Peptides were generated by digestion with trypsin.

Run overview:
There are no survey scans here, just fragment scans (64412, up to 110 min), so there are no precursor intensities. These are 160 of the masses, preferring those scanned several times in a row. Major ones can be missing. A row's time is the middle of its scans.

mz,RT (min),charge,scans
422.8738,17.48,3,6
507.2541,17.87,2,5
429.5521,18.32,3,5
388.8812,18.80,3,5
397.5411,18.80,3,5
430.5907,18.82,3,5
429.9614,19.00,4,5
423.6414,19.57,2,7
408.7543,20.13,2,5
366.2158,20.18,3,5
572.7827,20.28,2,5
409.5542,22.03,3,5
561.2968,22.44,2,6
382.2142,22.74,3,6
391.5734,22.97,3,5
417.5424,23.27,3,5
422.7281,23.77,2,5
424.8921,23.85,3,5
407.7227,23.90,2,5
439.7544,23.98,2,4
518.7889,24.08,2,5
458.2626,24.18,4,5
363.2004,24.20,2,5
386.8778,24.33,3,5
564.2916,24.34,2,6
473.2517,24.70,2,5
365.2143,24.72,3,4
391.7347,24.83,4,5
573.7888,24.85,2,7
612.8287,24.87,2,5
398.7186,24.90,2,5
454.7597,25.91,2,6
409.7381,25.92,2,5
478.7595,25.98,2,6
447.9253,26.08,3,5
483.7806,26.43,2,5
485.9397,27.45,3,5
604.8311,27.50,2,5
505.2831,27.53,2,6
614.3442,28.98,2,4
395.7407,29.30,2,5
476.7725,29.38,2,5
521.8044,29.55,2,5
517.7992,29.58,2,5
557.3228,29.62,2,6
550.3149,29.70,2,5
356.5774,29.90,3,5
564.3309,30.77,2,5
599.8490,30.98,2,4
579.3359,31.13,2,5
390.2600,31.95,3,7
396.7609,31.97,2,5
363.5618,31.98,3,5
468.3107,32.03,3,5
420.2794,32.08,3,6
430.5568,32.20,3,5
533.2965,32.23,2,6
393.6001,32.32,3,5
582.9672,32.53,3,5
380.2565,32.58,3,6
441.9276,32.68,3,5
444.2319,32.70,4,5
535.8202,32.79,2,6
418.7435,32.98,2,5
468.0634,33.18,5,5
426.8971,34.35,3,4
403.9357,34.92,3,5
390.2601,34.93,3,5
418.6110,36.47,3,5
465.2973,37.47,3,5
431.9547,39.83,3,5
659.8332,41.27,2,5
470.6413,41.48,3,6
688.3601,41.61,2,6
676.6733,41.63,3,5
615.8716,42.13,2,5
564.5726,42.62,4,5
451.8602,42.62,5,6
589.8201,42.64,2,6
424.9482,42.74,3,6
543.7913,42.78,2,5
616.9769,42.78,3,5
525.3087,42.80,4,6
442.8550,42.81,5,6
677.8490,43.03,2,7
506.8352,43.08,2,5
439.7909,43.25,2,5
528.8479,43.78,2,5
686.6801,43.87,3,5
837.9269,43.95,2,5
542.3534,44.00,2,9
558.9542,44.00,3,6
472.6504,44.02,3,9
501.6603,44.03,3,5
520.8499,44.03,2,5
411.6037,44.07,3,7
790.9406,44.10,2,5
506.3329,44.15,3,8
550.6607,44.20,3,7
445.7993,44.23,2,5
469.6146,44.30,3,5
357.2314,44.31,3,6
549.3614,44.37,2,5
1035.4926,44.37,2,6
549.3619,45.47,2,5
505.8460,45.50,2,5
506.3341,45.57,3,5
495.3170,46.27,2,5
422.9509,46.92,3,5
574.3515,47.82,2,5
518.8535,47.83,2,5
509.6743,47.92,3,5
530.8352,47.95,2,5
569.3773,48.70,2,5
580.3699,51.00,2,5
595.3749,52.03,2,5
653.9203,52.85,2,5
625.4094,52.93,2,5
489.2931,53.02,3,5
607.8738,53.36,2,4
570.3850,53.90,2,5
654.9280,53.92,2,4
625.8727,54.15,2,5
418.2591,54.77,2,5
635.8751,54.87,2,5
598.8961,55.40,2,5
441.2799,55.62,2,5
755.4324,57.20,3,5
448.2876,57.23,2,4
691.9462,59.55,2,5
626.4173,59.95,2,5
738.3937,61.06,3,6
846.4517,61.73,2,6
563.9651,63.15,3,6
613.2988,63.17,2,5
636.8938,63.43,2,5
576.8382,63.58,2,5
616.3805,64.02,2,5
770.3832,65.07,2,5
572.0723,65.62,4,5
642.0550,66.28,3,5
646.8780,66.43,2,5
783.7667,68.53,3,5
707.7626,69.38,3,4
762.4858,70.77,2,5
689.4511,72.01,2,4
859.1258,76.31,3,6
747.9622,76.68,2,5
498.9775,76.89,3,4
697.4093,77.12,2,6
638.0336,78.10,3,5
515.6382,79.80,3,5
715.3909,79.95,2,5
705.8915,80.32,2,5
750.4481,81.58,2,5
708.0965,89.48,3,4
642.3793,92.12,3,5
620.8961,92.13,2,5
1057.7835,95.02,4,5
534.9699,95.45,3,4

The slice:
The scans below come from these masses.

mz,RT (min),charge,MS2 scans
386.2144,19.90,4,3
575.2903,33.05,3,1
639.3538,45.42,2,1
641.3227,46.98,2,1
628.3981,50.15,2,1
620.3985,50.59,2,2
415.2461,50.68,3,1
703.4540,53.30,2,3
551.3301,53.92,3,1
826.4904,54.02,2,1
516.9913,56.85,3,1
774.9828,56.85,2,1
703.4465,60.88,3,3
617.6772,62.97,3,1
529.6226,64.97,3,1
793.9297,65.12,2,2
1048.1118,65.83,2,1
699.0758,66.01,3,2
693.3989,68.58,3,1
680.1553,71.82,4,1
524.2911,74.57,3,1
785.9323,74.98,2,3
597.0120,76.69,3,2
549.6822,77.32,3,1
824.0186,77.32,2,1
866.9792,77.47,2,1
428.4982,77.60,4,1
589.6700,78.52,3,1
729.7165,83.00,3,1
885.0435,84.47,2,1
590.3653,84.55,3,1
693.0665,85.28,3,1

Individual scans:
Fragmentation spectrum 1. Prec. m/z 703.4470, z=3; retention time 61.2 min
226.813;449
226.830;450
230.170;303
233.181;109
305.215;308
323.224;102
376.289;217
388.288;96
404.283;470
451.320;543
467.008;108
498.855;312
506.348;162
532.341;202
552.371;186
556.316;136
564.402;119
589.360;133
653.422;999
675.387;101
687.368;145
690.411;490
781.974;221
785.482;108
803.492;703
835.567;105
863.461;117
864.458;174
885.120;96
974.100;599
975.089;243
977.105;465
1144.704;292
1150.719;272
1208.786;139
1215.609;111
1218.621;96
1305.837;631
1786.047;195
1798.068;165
Best hit: [+304.2071]-VQGTLPPDK[+304.2071]LK[+304.2071]
Confidence: near certain, 99%
Alternative assignments: nothing close
Ions assigned: 653.422 (y6++) | 803.492 (b5) | 1305.837 (y6) | 451.320 (y1) | 690.411 (b4) | 404.283 (b1) | 498.855 (y3++) | 305.215 (cleaved tag) | 376.289 (a1) | 532.341 (b2) | 1208.786 (y5) | 589.360 (b3) | 564.402 (y2) | 785.482 (b5-H2O)

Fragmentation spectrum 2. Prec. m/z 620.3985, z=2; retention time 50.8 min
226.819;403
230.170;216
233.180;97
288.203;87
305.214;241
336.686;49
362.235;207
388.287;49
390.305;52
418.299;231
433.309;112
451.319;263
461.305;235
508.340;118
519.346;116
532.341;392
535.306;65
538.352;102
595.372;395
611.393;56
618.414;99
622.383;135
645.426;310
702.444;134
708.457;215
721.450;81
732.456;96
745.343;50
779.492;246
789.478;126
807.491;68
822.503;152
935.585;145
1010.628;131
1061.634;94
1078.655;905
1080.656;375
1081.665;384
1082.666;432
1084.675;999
Best hit: [+304.2071]-GVALGSK[+304.2071]
Confidence: very likely, 95%
Alternative assignments: nothing close
Ions assigned: 595.372 (y3) | 532.341 (b3) | 645.426 (b4) | 451.319 (y1) | 779.492 (y5) | 305.214 (cleaved tag) | 461.305 (b2) | 708.457 (y4) | 362.235 (b1) | 702.444 (b5) | 789.478 (b6) | 433.309 (a2) | 538.352 (y2) | 611.393 (parent-H2O++)

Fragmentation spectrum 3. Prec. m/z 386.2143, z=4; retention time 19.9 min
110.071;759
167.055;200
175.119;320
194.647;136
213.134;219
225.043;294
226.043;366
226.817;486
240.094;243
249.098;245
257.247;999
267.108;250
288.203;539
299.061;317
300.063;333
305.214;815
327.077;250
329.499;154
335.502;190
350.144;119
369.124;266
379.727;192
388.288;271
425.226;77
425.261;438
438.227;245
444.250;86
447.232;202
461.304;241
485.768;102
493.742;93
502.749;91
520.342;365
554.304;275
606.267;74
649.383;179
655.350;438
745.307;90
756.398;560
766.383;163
Best hit: SK[+304.2071]EHTTEHLR
Confidence: near certain, 99%
Alternative assignments: nothing close
Ions assigned: 305.214 (cleaved tag) | 110.071 (H immonium) | 756.398 (y6) | 288.203 (y2) | 425.261 (y3) | 655.350 (y5) | 520.342 (b2) | 175.119 (y1) | 554.304 (y4) | 267.108 (internal EH) | 249.098 (internal EH-H2O) | 438.227 (y7-H2O++) | 213.134 (y3++) | 447.232 (y7++) | 649.383 (b3) | 485.768 (b6-H2O++) | 502.749 (y8-H2O++) | 444.250 (b5++)

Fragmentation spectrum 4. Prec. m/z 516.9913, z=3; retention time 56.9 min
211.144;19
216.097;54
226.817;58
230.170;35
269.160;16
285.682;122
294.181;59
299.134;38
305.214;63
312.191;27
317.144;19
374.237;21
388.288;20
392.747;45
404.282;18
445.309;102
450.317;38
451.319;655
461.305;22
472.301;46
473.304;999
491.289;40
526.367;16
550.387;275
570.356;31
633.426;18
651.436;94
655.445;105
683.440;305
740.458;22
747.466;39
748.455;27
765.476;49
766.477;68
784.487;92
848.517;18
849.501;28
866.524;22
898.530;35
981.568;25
Best hit: [+304.2071]-PAPLTNTVK[+304.2071]
Confidence: near certain, 99%
Alternative assignments: nothing close
Ions assigned: 473.304 (b2) | 451.319 (y1) | 683.440 (b4) | 550.387 (y2) | 655.445 (a4) | 445.309 (a2) | 651.436 (y3) | 784.487 (b5) | 766.477 (b5-H2O) | 305.214 (cleaved tag) | 294.181 (internal PLT-H2O) | 216.097 (internal TN) | 765.476 (y4) | 747.466 (y4-H2O) | 299.134 (internal TNT-H2O) | 898.530 (b6) | 570.356 (b3) | 849.501 (y5-NH3) | 748.455 (y4-NH3) | 312.191 (internal PLT) | 981.568 (b7-H2O) | 866.524 (y5) | 374.237 (y4-H2O++) | 211.144 (internal PL) | 317.144 (internal TNT) | 848.517 (y5-H2O) | 633.426 (y3-H2O)

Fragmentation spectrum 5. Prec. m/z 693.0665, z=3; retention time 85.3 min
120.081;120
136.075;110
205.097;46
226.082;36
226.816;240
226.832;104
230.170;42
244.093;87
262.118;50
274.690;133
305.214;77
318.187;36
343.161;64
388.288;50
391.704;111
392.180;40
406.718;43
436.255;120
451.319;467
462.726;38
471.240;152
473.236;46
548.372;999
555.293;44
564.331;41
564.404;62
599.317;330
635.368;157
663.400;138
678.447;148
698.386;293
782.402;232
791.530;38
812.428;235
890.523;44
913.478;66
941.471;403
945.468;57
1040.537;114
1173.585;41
Best hit: [+304.2071]-GTTAM[+15.9949]YLDLINIK[+304.2071]
Confidence: near certain, 99%
Alternative assignments: nothing close
Ions assigned: 451.319 (y1) | 782.402 (b5) | 635.368 (b4) | 678.447 (y3) | 1040.537 (b7-H2O) | 136.075 (Y immonium) | 305.214 (cleaved tag) | 564.404 (y2) | 945.468 (b6) | 1173.585 (b8) | 564.331 (b3) | 392.180 (internal YLD) | 791.530 (y4)
Probably co-isolated: [+304.2071]-MYVNEVFGGLDPK[+304.2071], 3+, precursor 693.05. Ions: 548.372 (y2) | 599.317 (b2) | 663.400 (y3) | 698.386 (b3) | 812.428 (b4) | 890.523 (y6) | 941.471 (b5)

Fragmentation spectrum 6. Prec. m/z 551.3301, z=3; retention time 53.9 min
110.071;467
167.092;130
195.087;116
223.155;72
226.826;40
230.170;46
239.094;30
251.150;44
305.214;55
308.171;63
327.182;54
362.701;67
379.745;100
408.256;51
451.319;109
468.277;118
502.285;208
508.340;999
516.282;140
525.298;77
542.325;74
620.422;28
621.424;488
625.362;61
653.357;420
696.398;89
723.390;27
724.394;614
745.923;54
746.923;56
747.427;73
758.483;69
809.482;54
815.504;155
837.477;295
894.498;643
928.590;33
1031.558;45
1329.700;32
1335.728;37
Best hit: [+304.2071]-YGQAIGHIGK[+304.2071]
Confidence: near certain, 99%
Alternative assignments: nothing close
Ions assigned: 508.340 (y2) | 894.498 (b6) | 724.394 (b4) | 621.424 (y3) | 110.071 (H immonium) | 653.357 (b3) | 837.477 (b5) | 815.504 (y5) | 516.282 (b7++) | 167.092 (internal GH-CO) | 468.277 (b1) | 195.087 (internal GH) | 451.319 (y1) | 379.745 (y4++) | 696.398 (a4) | 525.298 (b2) | 223.155 (internal HI-CO) | 758.483 (y4) | 308.171 (internal IGH) | 625.362 (a3) | 305.214 (cleaved tag) | 809.482 (a5) | 408.256 (y5++) | 1031.558 (b7) | 251.150 (internal HI) | 928.590 (y6)

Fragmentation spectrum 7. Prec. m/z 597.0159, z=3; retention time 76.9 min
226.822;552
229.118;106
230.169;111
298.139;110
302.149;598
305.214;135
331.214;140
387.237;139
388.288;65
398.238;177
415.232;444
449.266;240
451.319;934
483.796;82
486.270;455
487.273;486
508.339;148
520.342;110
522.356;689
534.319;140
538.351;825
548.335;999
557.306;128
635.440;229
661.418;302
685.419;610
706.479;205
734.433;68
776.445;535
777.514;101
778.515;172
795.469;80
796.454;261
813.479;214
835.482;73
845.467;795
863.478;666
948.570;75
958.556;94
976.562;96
Best hit: [+304.2071]-GSVLDSIQFSK[+304.2071]
Confidence: near certain, 99%
Alternative assignments: nothing close
Ions assigned: 548.335 (b3) | 451.319 (y1) | 538.351 (y2) | 845.467 (b6-H2O) | 863.478 (b6) | 685.419 (y3) | 776.445 (b5) | 661.418 (b4) | 796.454 (y4-NH3) | 449.266 (b2) | 813.479 (y4) | 398.238 (y4-H2O++) | 305.214 (cleaved tag) | 520.342 (a3) | 229.118 (internal LD) | 976.562 (b7) | 958.556 (b7-H2O) | 795.469 (y4-H2O) | 948.570 (a7) | 835.482 (a6)

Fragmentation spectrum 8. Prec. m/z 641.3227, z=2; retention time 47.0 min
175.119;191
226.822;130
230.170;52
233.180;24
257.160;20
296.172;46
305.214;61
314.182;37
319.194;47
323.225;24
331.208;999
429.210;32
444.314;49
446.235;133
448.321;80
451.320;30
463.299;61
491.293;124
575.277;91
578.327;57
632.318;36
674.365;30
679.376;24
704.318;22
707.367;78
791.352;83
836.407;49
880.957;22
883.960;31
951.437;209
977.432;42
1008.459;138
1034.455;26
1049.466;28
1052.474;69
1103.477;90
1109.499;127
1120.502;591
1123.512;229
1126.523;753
Best hit: [+304.2071]-WSEEDGVR
Confidence: near certain, 99%
Alternative assignments: nothing close
Ions assigned: 331.208 (y3) | 951.437 (b5) | 175.119 (y1) | 1008.459 (b6) | 446.235 (y4) | 491.293 (b1) | 575.277 (y5) | 791.352 (y7) | 707.367 (b3) | 305.214 (cleaved tag) | 463.299 (a1) | 578.327 (b2) | 836.407 (b4) | 314.182 (y3-NH3) | 632.318 (parent-H2O++) | 429.210 (y4-NH3) | 679.376 (a3) | 704.318 (y6) | 257.160 (y2-NH3)

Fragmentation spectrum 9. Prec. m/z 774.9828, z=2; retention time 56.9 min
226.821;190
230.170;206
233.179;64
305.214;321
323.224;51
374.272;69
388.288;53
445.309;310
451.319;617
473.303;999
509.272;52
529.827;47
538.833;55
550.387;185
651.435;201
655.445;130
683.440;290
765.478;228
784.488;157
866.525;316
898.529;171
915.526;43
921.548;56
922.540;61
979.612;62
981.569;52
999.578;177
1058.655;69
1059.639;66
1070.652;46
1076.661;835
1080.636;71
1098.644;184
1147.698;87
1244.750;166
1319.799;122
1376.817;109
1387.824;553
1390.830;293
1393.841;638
Same neutral mass as scan 4, in a different charge state and at about the same time. Shared peaks include scan 4's b4, b5, b6, y1, y2, y3, y4 and y5.
Best hit: [+304.2071]-PAPLTNTVK[+304.2071]
Confidence: near certain, 99%
Alternative assignments: nothing close
Ions assigned: 473.303 (b2) | 1076.661 (y7) | 451.319 (y1) | 305.214 (cleaved tag) | 866.525 (y5) | 445.309 (a2) | 683.440 (b4) | 765.478 (y4) | 651.435 (y3) | 550.387 (y2) | 1098.644 (b8) | 999.578 (b7) | 898.529 (b6) | 784.488 (b5) | 655.445 (a4) | 1147.698 (y8) | 1080.636 (b8-H2O) | 374.272 (a1) | 1058.655 (y7-H2O) | 1059.639 (y7-NH3) | 979.612 (y6) | 538.833 (y7++) | 981.569 (b7-H2O) | 529.827 (y7-H2O++) | 1070.652 (a8)

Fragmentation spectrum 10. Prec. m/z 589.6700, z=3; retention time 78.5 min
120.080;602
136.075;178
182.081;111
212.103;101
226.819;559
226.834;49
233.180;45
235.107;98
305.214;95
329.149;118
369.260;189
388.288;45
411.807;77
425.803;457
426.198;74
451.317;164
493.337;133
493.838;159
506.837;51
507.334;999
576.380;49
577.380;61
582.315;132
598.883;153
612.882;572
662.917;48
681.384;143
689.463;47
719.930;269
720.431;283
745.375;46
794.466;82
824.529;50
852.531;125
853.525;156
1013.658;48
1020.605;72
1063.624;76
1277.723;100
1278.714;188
Best hit: [+304.2071]-K[+304.2071]LYPNVDFY
Confidence: near certain, 99%
Alternative assignments: nothing close
Ions assigned: 507.334 (b3++) | 120.080 (F immonium) | 612.882 (b5++) | 425.803 (b2++) | 720.431 (b7++ isotope) | 719.930 (b7++) | 369.260 (b1++) | 136.075 (Y immonium) | 329.149 (y2) | 182.081 (y1) | 212.103 (internal PN) | 305.214 (cleaved tag) | 426.198 (internal PNVD) | 1013.658 (b3)

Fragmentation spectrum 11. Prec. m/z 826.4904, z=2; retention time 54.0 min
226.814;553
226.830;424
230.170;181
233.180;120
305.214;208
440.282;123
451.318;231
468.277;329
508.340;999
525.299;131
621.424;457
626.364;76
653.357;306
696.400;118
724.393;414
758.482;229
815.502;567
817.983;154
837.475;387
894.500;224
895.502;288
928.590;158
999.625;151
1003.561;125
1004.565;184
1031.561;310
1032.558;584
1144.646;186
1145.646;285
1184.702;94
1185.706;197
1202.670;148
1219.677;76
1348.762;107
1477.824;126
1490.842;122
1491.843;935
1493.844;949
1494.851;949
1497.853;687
The same neutral mass as scan 6, at another charge and at about the same time. The peaks in common include scan 6's b6, b7, y1, y2, y3, y4, y5 and y6.
Best hit: [+304.2071]-YGQAIGHIGK[+304.2071]
Confidence: near certain, 99%
Alternative assignments: nothing close
Ions assigned: 508.340 (y2) | 815.502 (y5) | 621.424 (y3) | 724.393 (b4) | 837.475 (b5) | 468.277 (b1) | 1031.561 (b7) | 653.357 (b3) | 451.318 (y1) | 758.482 (y4) | 894.500 (b6) | 305.214 (cleaved tag) | 1144.646 (b8) | 928.590 (y6) | 817.983 (parent-NH3++) | 999.625 (y7) | 525.299 (b2) | 1003.561 (a7) | 440.282 (a1) | 696.400 (a4) | 1184.702 (y9)

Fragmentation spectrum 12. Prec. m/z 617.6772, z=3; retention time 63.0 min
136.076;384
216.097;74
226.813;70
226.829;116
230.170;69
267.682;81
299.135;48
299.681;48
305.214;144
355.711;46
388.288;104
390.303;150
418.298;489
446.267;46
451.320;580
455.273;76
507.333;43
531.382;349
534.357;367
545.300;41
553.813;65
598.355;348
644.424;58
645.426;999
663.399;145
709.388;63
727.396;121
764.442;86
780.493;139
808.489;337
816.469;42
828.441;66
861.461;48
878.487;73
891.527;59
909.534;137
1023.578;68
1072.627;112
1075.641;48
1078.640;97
Best hit: [+304.2071]-ILNYTNTEM[+15.9949]K[+304.2071]
Confidence: near certain, 99%
Alternative assignments: nothing close
Ions assigned: 645.426 (b3) | 451.320 (y1) | 418.298 (b1) | 136.076 (Y immonium) | 534.357 (y2-CH4SO) | 531.382 (b2) | 598.355 (y2) | 808.489 (b4) | 390.303 (a1) | 663.399 (y3-CH4SO) | 305.214 (cleaved tag) | 780.493 (a4) | 909.534 (b5) | 727.396 (y3) | 764.442 (y4-CH4SO) | 267.682 (y2-CH4SO++) | 216.097 (internal TN) | 878.487 (y5-CH4SO) | 1023.578 (b6) | 828.441 (y4) | 709.388 (y3-H2O) | 891.527 (b5-H2O) | 299.681 (y2++)

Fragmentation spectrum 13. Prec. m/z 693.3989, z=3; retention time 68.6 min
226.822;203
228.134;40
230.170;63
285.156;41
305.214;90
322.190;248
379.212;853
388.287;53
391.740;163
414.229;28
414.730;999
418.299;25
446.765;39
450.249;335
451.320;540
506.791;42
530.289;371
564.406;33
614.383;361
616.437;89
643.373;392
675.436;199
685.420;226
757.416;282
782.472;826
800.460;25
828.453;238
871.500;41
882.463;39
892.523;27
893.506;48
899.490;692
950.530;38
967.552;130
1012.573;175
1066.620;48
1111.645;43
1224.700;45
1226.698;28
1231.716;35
Best hit: [+304.2071]-N[-17.0265]GALNAAIVGQPAYK[+304.2071]
Confidence: likely, 70%
Alternative assignments: nothing close
Ions assigned: 782.472 (y4) | 899.490 (b7) | 451.320 (y1) | 643.373 (b4) | 530.289 (b3) | 614.383 (y2) | 757.416 (b5) | 828.453 (b6) | 685.420 (y3) | 1012.573 (b8) | 391.740 (y4++) | 967.552 (y6) | 305.214 (cleaved tag) | 1066.620 (y7) | 893.506 (y5-NH3) | 1111.645 (b9) | 285.156 (internal VGQ) | 871.500 (a7) | 228.134 (internal LN) | 882.463 (b7-NH3) | 950.530 (y6-NH3) | 800.460 (a6)

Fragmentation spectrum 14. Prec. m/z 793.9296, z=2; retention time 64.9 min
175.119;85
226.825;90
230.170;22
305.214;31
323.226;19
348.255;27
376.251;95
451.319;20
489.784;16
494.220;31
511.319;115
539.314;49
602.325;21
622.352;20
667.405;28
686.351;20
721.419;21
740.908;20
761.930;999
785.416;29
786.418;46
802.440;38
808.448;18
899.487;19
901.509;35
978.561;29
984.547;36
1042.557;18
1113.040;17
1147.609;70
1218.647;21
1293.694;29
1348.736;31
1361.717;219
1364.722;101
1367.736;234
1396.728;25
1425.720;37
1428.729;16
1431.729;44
Best hit: [+304.2071]-AYM[+15.9949]VSLGIAADR
Confidence: near certain, 99%
Alternative assignments: nothing close
Ions assigned: 761.930 (parent-CH4SO++) | 511.319 (a2) | 376.251 (b1) | 175.119 (y1) | 1147.609 (y11-CH4SO) | 539.314 (b2) | 802.440 (y8) | 984.547 (y10-CH4SO) | 901.509 (y9) | 1348.736 (b11-CH4SO) | 305.214 (cleaved tag) | 785.416 (b4) | 978.561 (b7-CH4SO) | 348.255 (a1) | 721.419 (b4-CH4SO) | 602.325 (y6) | 622.352 (b3-CH4SO) | 686.351 (b3) | 808.448 (b5-CH4SO) | 1042.557 (b7)

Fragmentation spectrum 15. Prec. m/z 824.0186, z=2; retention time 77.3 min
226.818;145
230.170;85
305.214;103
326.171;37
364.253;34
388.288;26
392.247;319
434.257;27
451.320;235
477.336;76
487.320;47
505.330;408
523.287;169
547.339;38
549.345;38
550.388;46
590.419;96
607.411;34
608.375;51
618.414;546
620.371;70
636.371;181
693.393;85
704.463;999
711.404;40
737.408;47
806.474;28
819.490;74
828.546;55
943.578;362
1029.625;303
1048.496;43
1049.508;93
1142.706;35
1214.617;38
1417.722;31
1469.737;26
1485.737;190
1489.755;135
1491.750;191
Best hit: [+304.2071]-SIIPIDPGVK[+304.2071]
Confidence: near certain, 99%
Alternative assignments: nothing close
Ions assigned: 704.463 (y4) | 618.414 (b3) | 505.330 (b2) | 943.578 (b6) | 392.247 (b1) | 1029.625 (y7) | 451.320 (y1) | 305.214 (cleaved tag) | 590.419 (a3) | 477.336 (a2) | 819.490 (y5) | 828.546 (b5) | 487.320 (b2-H2O) | 550.388 (y2) | 326.171 (internal PID) | 1142.706 (y8) | 607.411 (y3) | 364.253 (a1)

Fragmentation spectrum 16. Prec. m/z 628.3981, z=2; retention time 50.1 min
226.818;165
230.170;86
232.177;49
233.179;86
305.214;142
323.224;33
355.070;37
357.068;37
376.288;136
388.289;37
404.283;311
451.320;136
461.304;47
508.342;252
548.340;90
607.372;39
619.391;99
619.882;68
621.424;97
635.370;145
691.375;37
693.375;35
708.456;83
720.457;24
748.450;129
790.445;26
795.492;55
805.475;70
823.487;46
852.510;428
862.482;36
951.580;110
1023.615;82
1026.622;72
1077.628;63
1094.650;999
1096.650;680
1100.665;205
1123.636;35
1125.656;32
Best hit: [+304.2071]-VGSSLGK[+304.2071]
Confidence: near certain, 99%
Alternative assignments: nothing close
Ions assigned: 852.510 (y6) | 404.283 (b1) | 508.342 (y2) | 635.370 (b4) | 305.214 (cleaved tag) | 376.288 (a1) | 451.320 (y1) | 748.450 (b5) | 619.391 (parent-H2O++) | 621.424 (y3) | 548.340 (b3) | 708.456 (y4) | 805.475 (b6) | 619.882 (parent-NH3++) | 795.492 (y5) | 461.304 (b2) | 607.372 (a4) | 720.457 (a5)

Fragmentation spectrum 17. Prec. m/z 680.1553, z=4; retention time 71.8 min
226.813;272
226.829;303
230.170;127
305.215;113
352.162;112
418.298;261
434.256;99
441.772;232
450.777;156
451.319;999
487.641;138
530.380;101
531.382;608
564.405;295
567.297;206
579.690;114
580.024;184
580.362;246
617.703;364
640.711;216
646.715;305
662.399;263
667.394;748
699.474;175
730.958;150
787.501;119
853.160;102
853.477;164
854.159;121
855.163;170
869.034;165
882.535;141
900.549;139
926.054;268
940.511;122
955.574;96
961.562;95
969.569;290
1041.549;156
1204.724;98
Best hit: [+304.2071]-LK[+304.2071]DRPLEIYNSLSEK[+304.2071]
Confidence: near certain, 99%
Alternative assignments: nothing close
Ions assigned: 451.319 (y1) | 667.394 (y3) | 617.703 (b10+++) | 646.715 (b11+++) | 969.569 (b11++) | 926.054 (b10++) | 418.298 (b1) | 580.362 (y2) | 580.024 (b9+++ isotope) | 869.034 (b9++) | 730.958 (b7++) | 487.641 (b7+++) | 787.501 (b8++) | 579.690 (b9+++) | 305.215 (cleaved tag) | 434.256 (y5++)

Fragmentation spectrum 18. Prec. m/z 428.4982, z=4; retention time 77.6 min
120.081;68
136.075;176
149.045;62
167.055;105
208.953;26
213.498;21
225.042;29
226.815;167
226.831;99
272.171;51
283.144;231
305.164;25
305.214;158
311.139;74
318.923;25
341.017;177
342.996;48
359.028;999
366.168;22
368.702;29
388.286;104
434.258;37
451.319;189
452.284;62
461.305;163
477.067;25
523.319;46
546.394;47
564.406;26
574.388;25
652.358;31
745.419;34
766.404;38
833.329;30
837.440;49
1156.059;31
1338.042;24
Best hit: [+304.2071]-FAENAYFIK[+304.2071]
Confidence: near certain, 99%
Alternative assignments: nothing close
Ions assigned: 451.319 (y1) | 136.075 (Y immonium) | 305.214 (cleaved tag) | 120.081 (F immonium) | 452.284 (b1) | 837.440 (b5) | 546.394 (y2-H2O) | 523.319 (b2) | 766.404 (b4) | 652.358 (b3) | 564.406 (y2)

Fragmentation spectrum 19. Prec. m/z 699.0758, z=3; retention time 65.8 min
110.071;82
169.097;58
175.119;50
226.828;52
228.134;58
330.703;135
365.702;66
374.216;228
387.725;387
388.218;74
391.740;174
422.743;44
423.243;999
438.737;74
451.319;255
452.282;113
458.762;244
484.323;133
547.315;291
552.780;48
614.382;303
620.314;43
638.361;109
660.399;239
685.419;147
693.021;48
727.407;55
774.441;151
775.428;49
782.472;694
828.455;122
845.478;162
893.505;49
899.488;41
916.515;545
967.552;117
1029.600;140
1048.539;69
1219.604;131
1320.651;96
Best hit: [+304.2071]-NGALNAAIVGQPAYK[+304.2071]
Confidence: near certain, 99%
Alternative assignments: nothing close
Ions assigned: 782.472 (y4) | 916.515 (b7) | 614.382 (y2) | 547.315 (b3) | 451.319 (y1) | 660.399 (b4) | 391.740 (y4++) | 845.478 (b6) | 774.441 (b5) | 685.419 (y3) | 1029.600 (b8) | 828.455 (b6-NH3) | 967.552 (y6) | 169.097 (internal PA) | 228.134 (internal LN) | 893.505 (y5-NH3) | 899.488 (b7-NH3)

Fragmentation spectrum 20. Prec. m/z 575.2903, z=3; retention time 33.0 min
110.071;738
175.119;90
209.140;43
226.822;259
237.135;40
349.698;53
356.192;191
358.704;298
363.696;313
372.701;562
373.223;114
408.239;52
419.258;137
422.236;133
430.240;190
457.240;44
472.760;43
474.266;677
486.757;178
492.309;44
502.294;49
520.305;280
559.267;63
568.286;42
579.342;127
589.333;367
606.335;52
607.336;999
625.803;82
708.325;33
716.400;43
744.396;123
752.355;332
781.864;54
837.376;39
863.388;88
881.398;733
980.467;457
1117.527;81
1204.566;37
Best hit: [+304.2071]-NTSHVEYDTPTR
Confidence: near certain, 99%
Alternative assignments: nothing close
Ions assigned: 607.336 (b3) | 110.071 (H immonium) | 881.398 (y7) | 474.266 (y4) | 372.701 (b4++) | 980.467 (y8) | 752.355 (y6) | 363.696 (b4-H2O++) | 520.305 (b2) | 356.192 (y3-NH3) | 486.757 (b6++) | 419.258 (b1) | 422.236 (b5++) | 579.342 (a3) | 744.396 (b4) | 373.223 (y3) | 175.119 (y1) | 863.388 (y7-H2O) | 625.803 (b8++) | 1117.527 (y9) | 559.267 (y9++) | 502.294 (b2-H2O) | 457.240 (y4-NH3) | 492.309 (a2) | 209.140 (internal HV-CO) | 716.400 (a4) | 568.286 (b7++) | 237.135 (internal HV) | 1204.566 (y10)

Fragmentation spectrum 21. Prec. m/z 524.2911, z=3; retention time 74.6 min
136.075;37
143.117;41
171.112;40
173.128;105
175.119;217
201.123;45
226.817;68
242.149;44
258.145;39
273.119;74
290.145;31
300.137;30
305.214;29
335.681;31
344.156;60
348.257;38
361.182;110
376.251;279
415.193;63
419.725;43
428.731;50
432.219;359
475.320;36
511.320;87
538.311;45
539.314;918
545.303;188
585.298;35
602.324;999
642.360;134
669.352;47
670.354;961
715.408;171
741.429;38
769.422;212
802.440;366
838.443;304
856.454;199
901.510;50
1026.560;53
Compared with scan 14, the neutral mass is about 15.99 Da lighter. The peaks in common include that scan's b1, b2, y1, y6, y8 and y9. Shifted by that mass: that scan's b3 to 670.354, b4 to 769.422, b7 to 1026.560.
Best hit: [+304.2071]-AYMVSLGIAADR
Confidence: near certain, 99%
Alternative assignments: nothing close
Ions assigned: 602.324 (y6) | 670.354 (b3) | 539.314 (b2) | 802.440 (y8) | 432.219 (y4) | 838.443 (b5-H2O) | 376.251 (b1) | 175.119 (y1) | 769.422 (b4) | 856.454 (b5) | 545.303 (y5) | 715.408 (y7) | 642.360 (a3) | 361.182 (y3) | 173.128 (internal SL-CO) | 511.320 (a2) | 273.119 (y2-NH3) | 415.193 (y4-NH3) | 344.156 (y3-NH3) | 1026.560 (b7) | 901.510 (y9) | 201.123 (internal SL) | 242.149 (internal GIA) | 143.117 (internal LG-CO) | 171.112 (internal LG) | 258.145 (internal SLG) | 741.429 (a4) | 348.257 (a1) | 136.075 (Y immonium) | 585.298 (y6-NH3) | 290.145 (y2) | 305.214 (cleaved tag)

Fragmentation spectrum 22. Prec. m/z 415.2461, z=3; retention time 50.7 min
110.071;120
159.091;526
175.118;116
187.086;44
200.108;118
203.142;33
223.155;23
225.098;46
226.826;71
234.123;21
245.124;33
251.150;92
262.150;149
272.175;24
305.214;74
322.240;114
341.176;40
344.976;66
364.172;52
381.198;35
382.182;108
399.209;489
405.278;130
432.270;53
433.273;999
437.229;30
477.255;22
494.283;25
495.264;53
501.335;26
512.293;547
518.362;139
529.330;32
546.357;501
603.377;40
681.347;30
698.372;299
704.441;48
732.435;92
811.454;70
Best hit: [+304.2071]-QIWLHSR
Confidence: near certain, 99%
Alternative assignments: nothing close
Ions assigned: 433.273 (b1) | 512.293 (y4) | 159.091 (W immonium) | 546.357 (b2) | 399.209 (y3) | 698.372 (y5) | 262.150 (y2) | 518.362 (a2) | 405.278 (a1) | 110.071 (H immonium) | 200.108 (y3++) | 175.118 (y1) | 382.182 (y3-NH3) | 732.435 (b3) | 251.150 (internal LH) | 305.214 (cleaved tag) | 811.454 (y6) | 495.264 (y4-NH3) | 704.441 (a3) | 225.098 (internal HS) | 341.176 (y5-NH3++) | 381.198 (y3-H2O) | 245.124 (y2-NH3) | 529.330 (b2-NH3) | 437.229 (internal WLH) | 681.347 (y5-NH3) | 494.283 (y4-H2O) | 223.155 (internal LH-CO)

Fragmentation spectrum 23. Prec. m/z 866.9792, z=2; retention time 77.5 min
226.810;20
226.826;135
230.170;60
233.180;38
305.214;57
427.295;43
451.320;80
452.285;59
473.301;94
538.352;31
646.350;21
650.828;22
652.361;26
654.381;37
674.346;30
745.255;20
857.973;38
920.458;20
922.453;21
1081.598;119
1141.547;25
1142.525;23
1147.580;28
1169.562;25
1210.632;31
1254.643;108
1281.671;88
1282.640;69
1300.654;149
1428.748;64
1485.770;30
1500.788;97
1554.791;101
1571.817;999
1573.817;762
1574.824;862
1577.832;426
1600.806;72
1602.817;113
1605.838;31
Best hit: [+304.2071]-FAENAYFIK[+304.2071] and a sodium ion in place of a proton (+21.982 Da), position not fixed by the fragments
Confidence: toss-up, 40%
Alternative assignments: nothing close
Ions assigned: 1254.643 (a8) | 1281.671 (y8) | 451.320 (y1) | 1282.640 (b8) | 452.285 (b1) | 305.214 (cleaved tag) | 857.973 (parent-H2O++) | 1210.632 (y7) | 674.346 (b3) | 1169.562 (b7) | 646.350 (a3)

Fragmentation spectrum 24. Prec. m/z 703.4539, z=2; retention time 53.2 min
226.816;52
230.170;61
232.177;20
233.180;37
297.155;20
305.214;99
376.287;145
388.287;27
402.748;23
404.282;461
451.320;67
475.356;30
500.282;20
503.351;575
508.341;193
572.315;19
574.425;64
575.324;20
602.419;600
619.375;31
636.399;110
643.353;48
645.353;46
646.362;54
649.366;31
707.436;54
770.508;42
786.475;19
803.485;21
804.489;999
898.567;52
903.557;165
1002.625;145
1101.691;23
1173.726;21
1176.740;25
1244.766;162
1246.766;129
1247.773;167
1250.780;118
Best hit: [+304.2071]-VVVPAQGK[+304.2071]
Confidence: near certain, 99%
Alternative assignments: nothing close
Ions assigned: 804.489 (y5) | 602.419 (b3) | 503.351 (b2) | 404.282 (b1) | 508.341 (y2) | 903.557 (y6) | 376.287 (a1) | 1002.625 (y7) | 636.399 (y3) | 305.214 (cleaved tag) | 451.320 (y1) | 574.425 (a3) | 707.436 (y4) | 898.567 (b6) | 770.508 (b5) | 619.375 (y3-NH3) | 475.356 (a2) | 402.748 (y5++) | 297.155 (internal PAQ)

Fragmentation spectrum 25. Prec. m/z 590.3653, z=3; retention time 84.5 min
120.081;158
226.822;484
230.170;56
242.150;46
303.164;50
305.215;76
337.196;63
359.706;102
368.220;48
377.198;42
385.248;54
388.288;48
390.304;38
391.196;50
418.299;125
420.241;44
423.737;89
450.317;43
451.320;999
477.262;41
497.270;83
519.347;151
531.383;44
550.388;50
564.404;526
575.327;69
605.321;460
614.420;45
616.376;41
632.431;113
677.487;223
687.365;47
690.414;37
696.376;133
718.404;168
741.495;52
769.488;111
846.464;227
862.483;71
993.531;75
Best hit: [+304.2071]-DGQIQFVLLK[+304.2071]
Confidence: near certain, 99%
Alternative assignments: nothing close
Ions assigned: 451.320 (y1) | 564.404 (y2) | 605.321 (b3) | 846.464 (b5) | 677.487 (y3) | 718.404 (b4) | 120.081 (F immonium) | 305.215 (cleaved tag) | 993.531 (b6) | 242.150 (internal QI) | 420.241 (b1) | 477.262 (b2) | 690.414 (a4)

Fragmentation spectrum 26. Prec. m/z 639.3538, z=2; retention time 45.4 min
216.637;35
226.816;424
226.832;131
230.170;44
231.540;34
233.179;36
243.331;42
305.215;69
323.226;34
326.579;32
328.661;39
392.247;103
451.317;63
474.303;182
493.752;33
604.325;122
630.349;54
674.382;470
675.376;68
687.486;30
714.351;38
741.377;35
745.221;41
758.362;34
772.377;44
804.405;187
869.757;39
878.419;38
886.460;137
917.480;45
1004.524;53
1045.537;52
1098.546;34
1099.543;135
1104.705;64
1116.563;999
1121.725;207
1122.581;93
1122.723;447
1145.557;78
Best hit: [+304.2071]-SPDAEISVR
Confidence: near certain, 99%
Alternative assignments: nothing close
Ions assigned: 674.382 (y6) | 804.405 (b5) | 474.303 (y4) | 886.460 (y8) | 604.325 (b3) | 392.247 (b1) | 305.215 (cleaved tag) | 630.349 (parent-H2O++) | 1004.524 (b7) | 917.480 (b6) | 772.377 (y7-NH3)

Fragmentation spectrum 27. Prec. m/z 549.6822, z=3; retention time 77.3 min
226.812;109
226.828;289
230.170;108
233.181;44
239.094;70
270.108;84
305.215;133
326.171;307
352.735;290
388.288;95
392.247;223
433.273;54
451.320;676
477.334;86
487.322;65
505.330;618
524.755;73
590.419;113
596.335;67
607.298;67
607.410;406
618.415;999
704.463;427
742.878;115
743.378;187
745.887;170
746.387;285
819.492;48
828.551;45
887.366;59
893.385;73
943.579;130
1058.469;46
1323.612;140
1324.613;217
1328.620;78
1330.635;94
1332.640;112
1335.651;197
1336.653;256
The same neutral mass as scan 15, in a different charge state and at about the same time. Shared peaks include that scan's b2, b3, b5, b6, y1, y3, y4 and y5.
Best hit: [+304.2071]-SIIPIDPGVK[+304.2071]
Confidence: near certain, 99%
Alternative assignments: nothing close
Ions assigned: 618.415 (b3) | 451.320 (y1) | 505.330 (b2) | 704.463 (y4) | 607.410 (y3) | 326.171 (internal PID) | 352.735 (y4++) | 392.247 (b1) | 305.215 (cleaved tag) | 943.579 (b6) | 590.419 (a3) | 477.334 (a2) | 270.108 (internal DPG) | 487.322 (b2-H2O) | 819.492 (y5) | 828.551 (b5)

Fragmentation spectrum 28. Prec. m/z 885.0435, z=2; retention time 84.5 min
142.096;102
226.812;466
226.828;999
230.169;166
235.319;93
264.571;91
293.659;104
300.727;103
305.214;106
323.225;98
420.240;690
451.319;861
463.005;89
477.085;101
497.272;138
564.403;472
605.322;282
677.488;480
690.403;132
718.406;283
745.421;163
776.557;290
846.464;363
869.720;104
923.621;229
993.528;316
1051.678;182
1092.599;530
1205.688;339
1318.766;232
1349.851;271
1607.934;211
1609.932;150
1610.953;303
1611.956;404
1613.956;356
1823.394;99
The same neutral mass as scan 25, in a different charge state and at about the same time. The peaks in common include that scan's b1, b3, b4, b5, b6, y1, y2 and y3.
Best hit: [+304.2071]-DGQIQFVLLK[+304.2071]
Confidence: near certain, 99%
Alternative assignments: nothing close
Ions assigned: 451.319 (y1) | 420.240 (b1) | 1092.599 (b7) | 677.488 (y3) | 564.403 (y2) | 846.464 (b5) | 1205.688 (b8) | 993.528 (b6) | 776.557 (y4) | 718.406 (b4) | 605.322 (b3) | 1349.851 (y9) | 1318.766 (b9) | 923.621 (y5) | 1051.678 (y6) | 305.214 (cleaved tag)

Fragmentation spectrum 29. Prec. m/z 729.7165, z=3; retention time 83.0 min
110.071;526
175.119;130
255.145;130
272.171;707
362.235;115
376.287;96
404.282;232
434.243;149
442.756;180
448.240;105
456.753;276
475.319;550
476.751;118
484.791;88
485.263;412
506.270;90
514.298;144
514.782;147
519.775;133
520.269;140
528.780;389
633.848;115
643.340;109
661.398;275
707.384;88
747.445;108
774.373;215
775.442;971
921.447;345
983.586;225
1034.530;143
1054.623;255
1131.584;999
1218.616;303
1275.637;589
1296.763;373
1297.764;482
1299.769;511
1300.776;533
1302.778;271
Best hit: [+304.2071]-GIWNHGSPLFMEIEPR
Confidence: near certain, 99%
Alternative assignments: nothing close
Ions assigned: 1131.584 (y9) | 775.442 (b4) | 272.171 (y2) | 1275.637 (y11) | 475.319 (b2) | 110.071 (H immonium) | 485.263 (b6++) | 528.780 (b7++) | 921.447 (y7) | 1218.616 (y10) | 456.753 (b5++) | 661.398 (b3) | 774.373 (y6) | 514.298 (y4) | 1034.530 (y8) | 520.269 (b7-NH3++) | 519.775 (b7-H2O++) | 255.145 (y2-NH3) | 175.119 (y1) | 476.751 (b6-NH3++) | 362.235 (b1) | 633.848 (b9++) | 643.340 (y5) | 747.445 (a4) | 448.240 (b5-NH3++) | 707.384 (b10++)

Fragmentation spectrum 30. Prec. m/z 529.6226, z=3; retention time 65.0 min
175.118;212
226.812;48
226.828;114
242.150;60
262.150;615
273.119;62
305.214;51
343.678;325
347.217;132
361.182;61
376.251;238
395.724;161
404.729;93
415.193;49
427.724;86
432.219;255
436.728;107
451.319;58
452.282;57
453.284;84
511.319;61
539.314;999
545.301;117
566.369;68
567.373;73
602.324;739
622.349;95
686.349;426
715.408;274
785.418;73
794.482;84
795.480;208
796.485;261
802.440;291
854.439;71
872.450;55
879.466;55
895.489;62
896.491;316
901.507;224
The same neutral mass as scan 14, at another charge and at about the same time. Shared peaks include scan 14's b1, b2, b3, b4, y1, y6, y8 and y9.
Best hit: [+304.2071]-AYM[+15.9949]VSLGIAADR
Confidence: near certain, 99%
Alternative assignments: nothing close
Ions assigned: 539.314 (b2) | 602.324 (y6) | 686.349 (b3) | 802.440 (y8) | 715.408 (y7) | 432.219 (y4) | 376.251 (b1) | 901.507 (y9) | 175.118 (y1) | 545.301 (y5) | 622.349 (b3-CH4SO) | 785.418 (b4) | 854.439 (b5-H2O) | 273.119 (y2-NH3) | 511.319 (a2) | 361.182 (y3) | 242.150 (internal GIA) | 872.450 (b5) | 305.214 (cleaved tag) | 415.193 (y4-NH3)

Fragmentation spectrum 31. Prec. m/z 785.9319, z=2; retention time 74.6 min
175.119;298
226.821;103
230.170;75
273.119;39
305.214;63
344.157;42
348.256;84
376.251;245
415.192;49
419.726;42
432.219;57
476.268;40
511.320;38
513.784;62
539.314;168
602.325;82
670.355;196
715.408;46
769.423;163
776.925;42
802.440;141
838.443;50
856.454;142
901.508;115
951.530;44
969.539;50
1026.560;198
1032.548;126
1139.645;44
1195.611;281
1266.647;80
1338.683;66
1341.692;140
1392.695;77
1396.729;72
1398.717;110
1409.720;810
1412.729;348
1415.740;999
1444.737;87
The same neutral mass as scan 21, in a different charge state and at about the same time. Shared peaks include scan 21's b5, b7, y1, y4, y6, y7, y8 and y9.
Best hit: [+304.2071]-AYMVSLGIAADR
Confidence: near certain, 99%
Alternative assignments: nothing close
Ions assigned: 175.119 (y1) | 1195.611 (y11) | 376.251 (b1) | 1026.560 (b7) | 670.355 (b3) | 539.314 (b2) | 769.423 (b4) | 856.454 (b5) | 802.440 (y8) | 1032.548 (y10) | 901.508 (y9) | 348.256 (a1) | 602.325 (y6) | 305.214 (cleaved tag) | 432.219 (y4) | 838.443 (b5-H2O) | 969.539 (b6) | 415.192 (y4-NH3) | 715.408 (y7) | 951.530 (b6-H2O) | 1139.645 (b8) | 776.925 (parent-H2O++) | 344.157 (y3-NH3) | 273.119 (y2-NH3) | 511.320 (a2)

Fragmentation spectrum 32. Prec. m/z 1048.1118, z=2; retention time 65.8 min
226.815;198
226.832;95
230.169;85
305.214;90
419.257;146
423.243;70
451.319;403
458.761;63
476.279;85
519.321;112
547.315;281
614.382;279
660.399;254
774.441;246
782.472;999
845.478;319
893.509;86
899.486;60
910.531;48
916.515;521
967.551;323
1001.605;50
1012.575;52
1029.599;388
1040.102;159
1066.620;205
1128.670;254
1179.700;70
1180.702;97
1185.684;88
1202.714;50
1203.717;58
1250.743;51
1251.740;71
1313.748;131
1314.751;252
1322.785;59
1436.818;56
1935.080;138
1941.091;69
The same neutral mass as scan 19, at another charge and at about the same time. The peaks in common include scan 19's b5, b6, b7, b8, y1, y2, y4 and y6.
Best hit: [+304.2071]-NGALNAAIVGQPAYK[+304.2071]
Confidence: near certain, 99%
Alternative assignments: nothing close
Ions assigned: 782.472 (y4) | 916.515 (b7) | 451.319 (y1) | 1029.599 (b8) | 967.551 (y6) | 845.478 (b6) | 547.315 (b3) | 614.382 (y2) | 660.399 (b4) | 1128.670 (b9) | 774.441 (b5) | 1066.620 (y7) | 419.257 (b1) | 1313.748 (b11) | 519.321 (a3) | 1180.702 (y8 isotope) | 305.214 (cleaved tag) | 1185.684 (b10) | 893.509 (y5-NH3) | 476.279 (b2) | 1251.740 (y9 isotope) | 1179.700 (y8) | 899.486 (b7-NH3) | 1012.575 (b8-NH3) | 1250.743 (y9) | 1001.605 (a8) | 910.531 (y5)

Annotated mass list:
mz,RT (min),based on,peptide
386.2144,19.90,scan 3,SK[+304.2071]EHTTEHLR
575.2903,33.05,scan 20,[+304.2071]-NTSHVEYDTPTR
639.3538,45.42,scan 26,[+304.2071]-SPDAEISVR
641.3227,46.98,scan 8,[+304.2071]-WSEEDGVR
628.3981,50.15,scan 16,[+304.2071]-VGSSLGK[+304.2071]
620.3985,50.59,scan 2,[+304.2071]-GVALGSK[+304.2071]
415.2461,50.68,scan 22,[+304.2071]-QIWLHSR
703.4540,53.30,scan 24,[+304.2071]-VVVPAQGK[+304.2071]
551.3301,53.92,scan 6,[+304.2071]-YGQAIGHIGK[+304.2071]
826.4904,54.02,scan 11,[+304.2071]-YGQAIGHIGK[+304.2071]
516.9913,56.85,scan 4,[+304.2071]-PAPLTNTVK[+304.2071]
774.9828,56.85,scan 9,[+304.2071]-PAPLTNTVK[+304.2071]
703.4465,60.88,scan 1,[+304.2071]-VQGTLPPDK[+304.2071]LK[+304.2071]
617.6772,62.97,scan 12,[+304.2071]-ILNYTNTEM[+15.9949]K[+304.2071]
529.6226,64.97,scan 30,[+304.2071]-AYM[+15.9949]VSLGIAADR
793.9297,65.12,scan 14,[+304.2071]-AYM[+15.9949]VSLGIAADR
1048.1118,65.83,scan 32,[+304.2071]-NGALNAAIVGQPAYK[+304.2071]
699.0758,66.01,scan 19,[+304.2071]-NGALNAAIVGQPAYK[+304.2071]
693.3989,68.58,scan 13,[+304.2071]-N[-17.0265]GALNAAIVGQPAYK[+304.2071] (uncertain)
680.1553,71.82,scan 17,[+304.2071]-LK[+304.2071]DRPLEIYNSLSEK[+304.2071]
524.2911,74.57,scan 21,[+304.2071]-AYMVSLGIAADR
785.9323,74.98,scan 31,[+304.2071]-AYMVSLGIAADR
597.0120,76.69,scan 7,[+304.2071]-GSVLDSIQFSK[+304.2071]
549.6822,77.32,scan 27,[+304.2071]-SIIPIDPGVK[+304.2071]
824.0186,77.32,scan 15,[+304.2071]-SIIPIDPGVK[+304.2071]
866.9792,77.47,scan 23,[+304.2071]-FAENAYFIK[+304.2071] + a sodium ion in place of a proton (+21.982 Da) (site open) (only a guess)
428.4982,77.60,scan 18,[+304.2071]-FAENAYFIK[+304.2071]
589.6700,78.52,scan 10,[+304.2071]-K[+304.2071]LYPNVDFY
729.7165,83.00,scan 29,[+304.2071]-GIWNHGSPLFMEIEPR
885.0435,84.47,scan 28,[+304.2071]-DGQIQFVLLK[+304.2071]
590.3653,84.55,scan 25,[+304.2071]-DGQIQFVLLK[+304.2071]
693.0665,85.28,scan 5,[+304.2071]-GTTAM[+15.9949]YLDLINIK[+304.2071]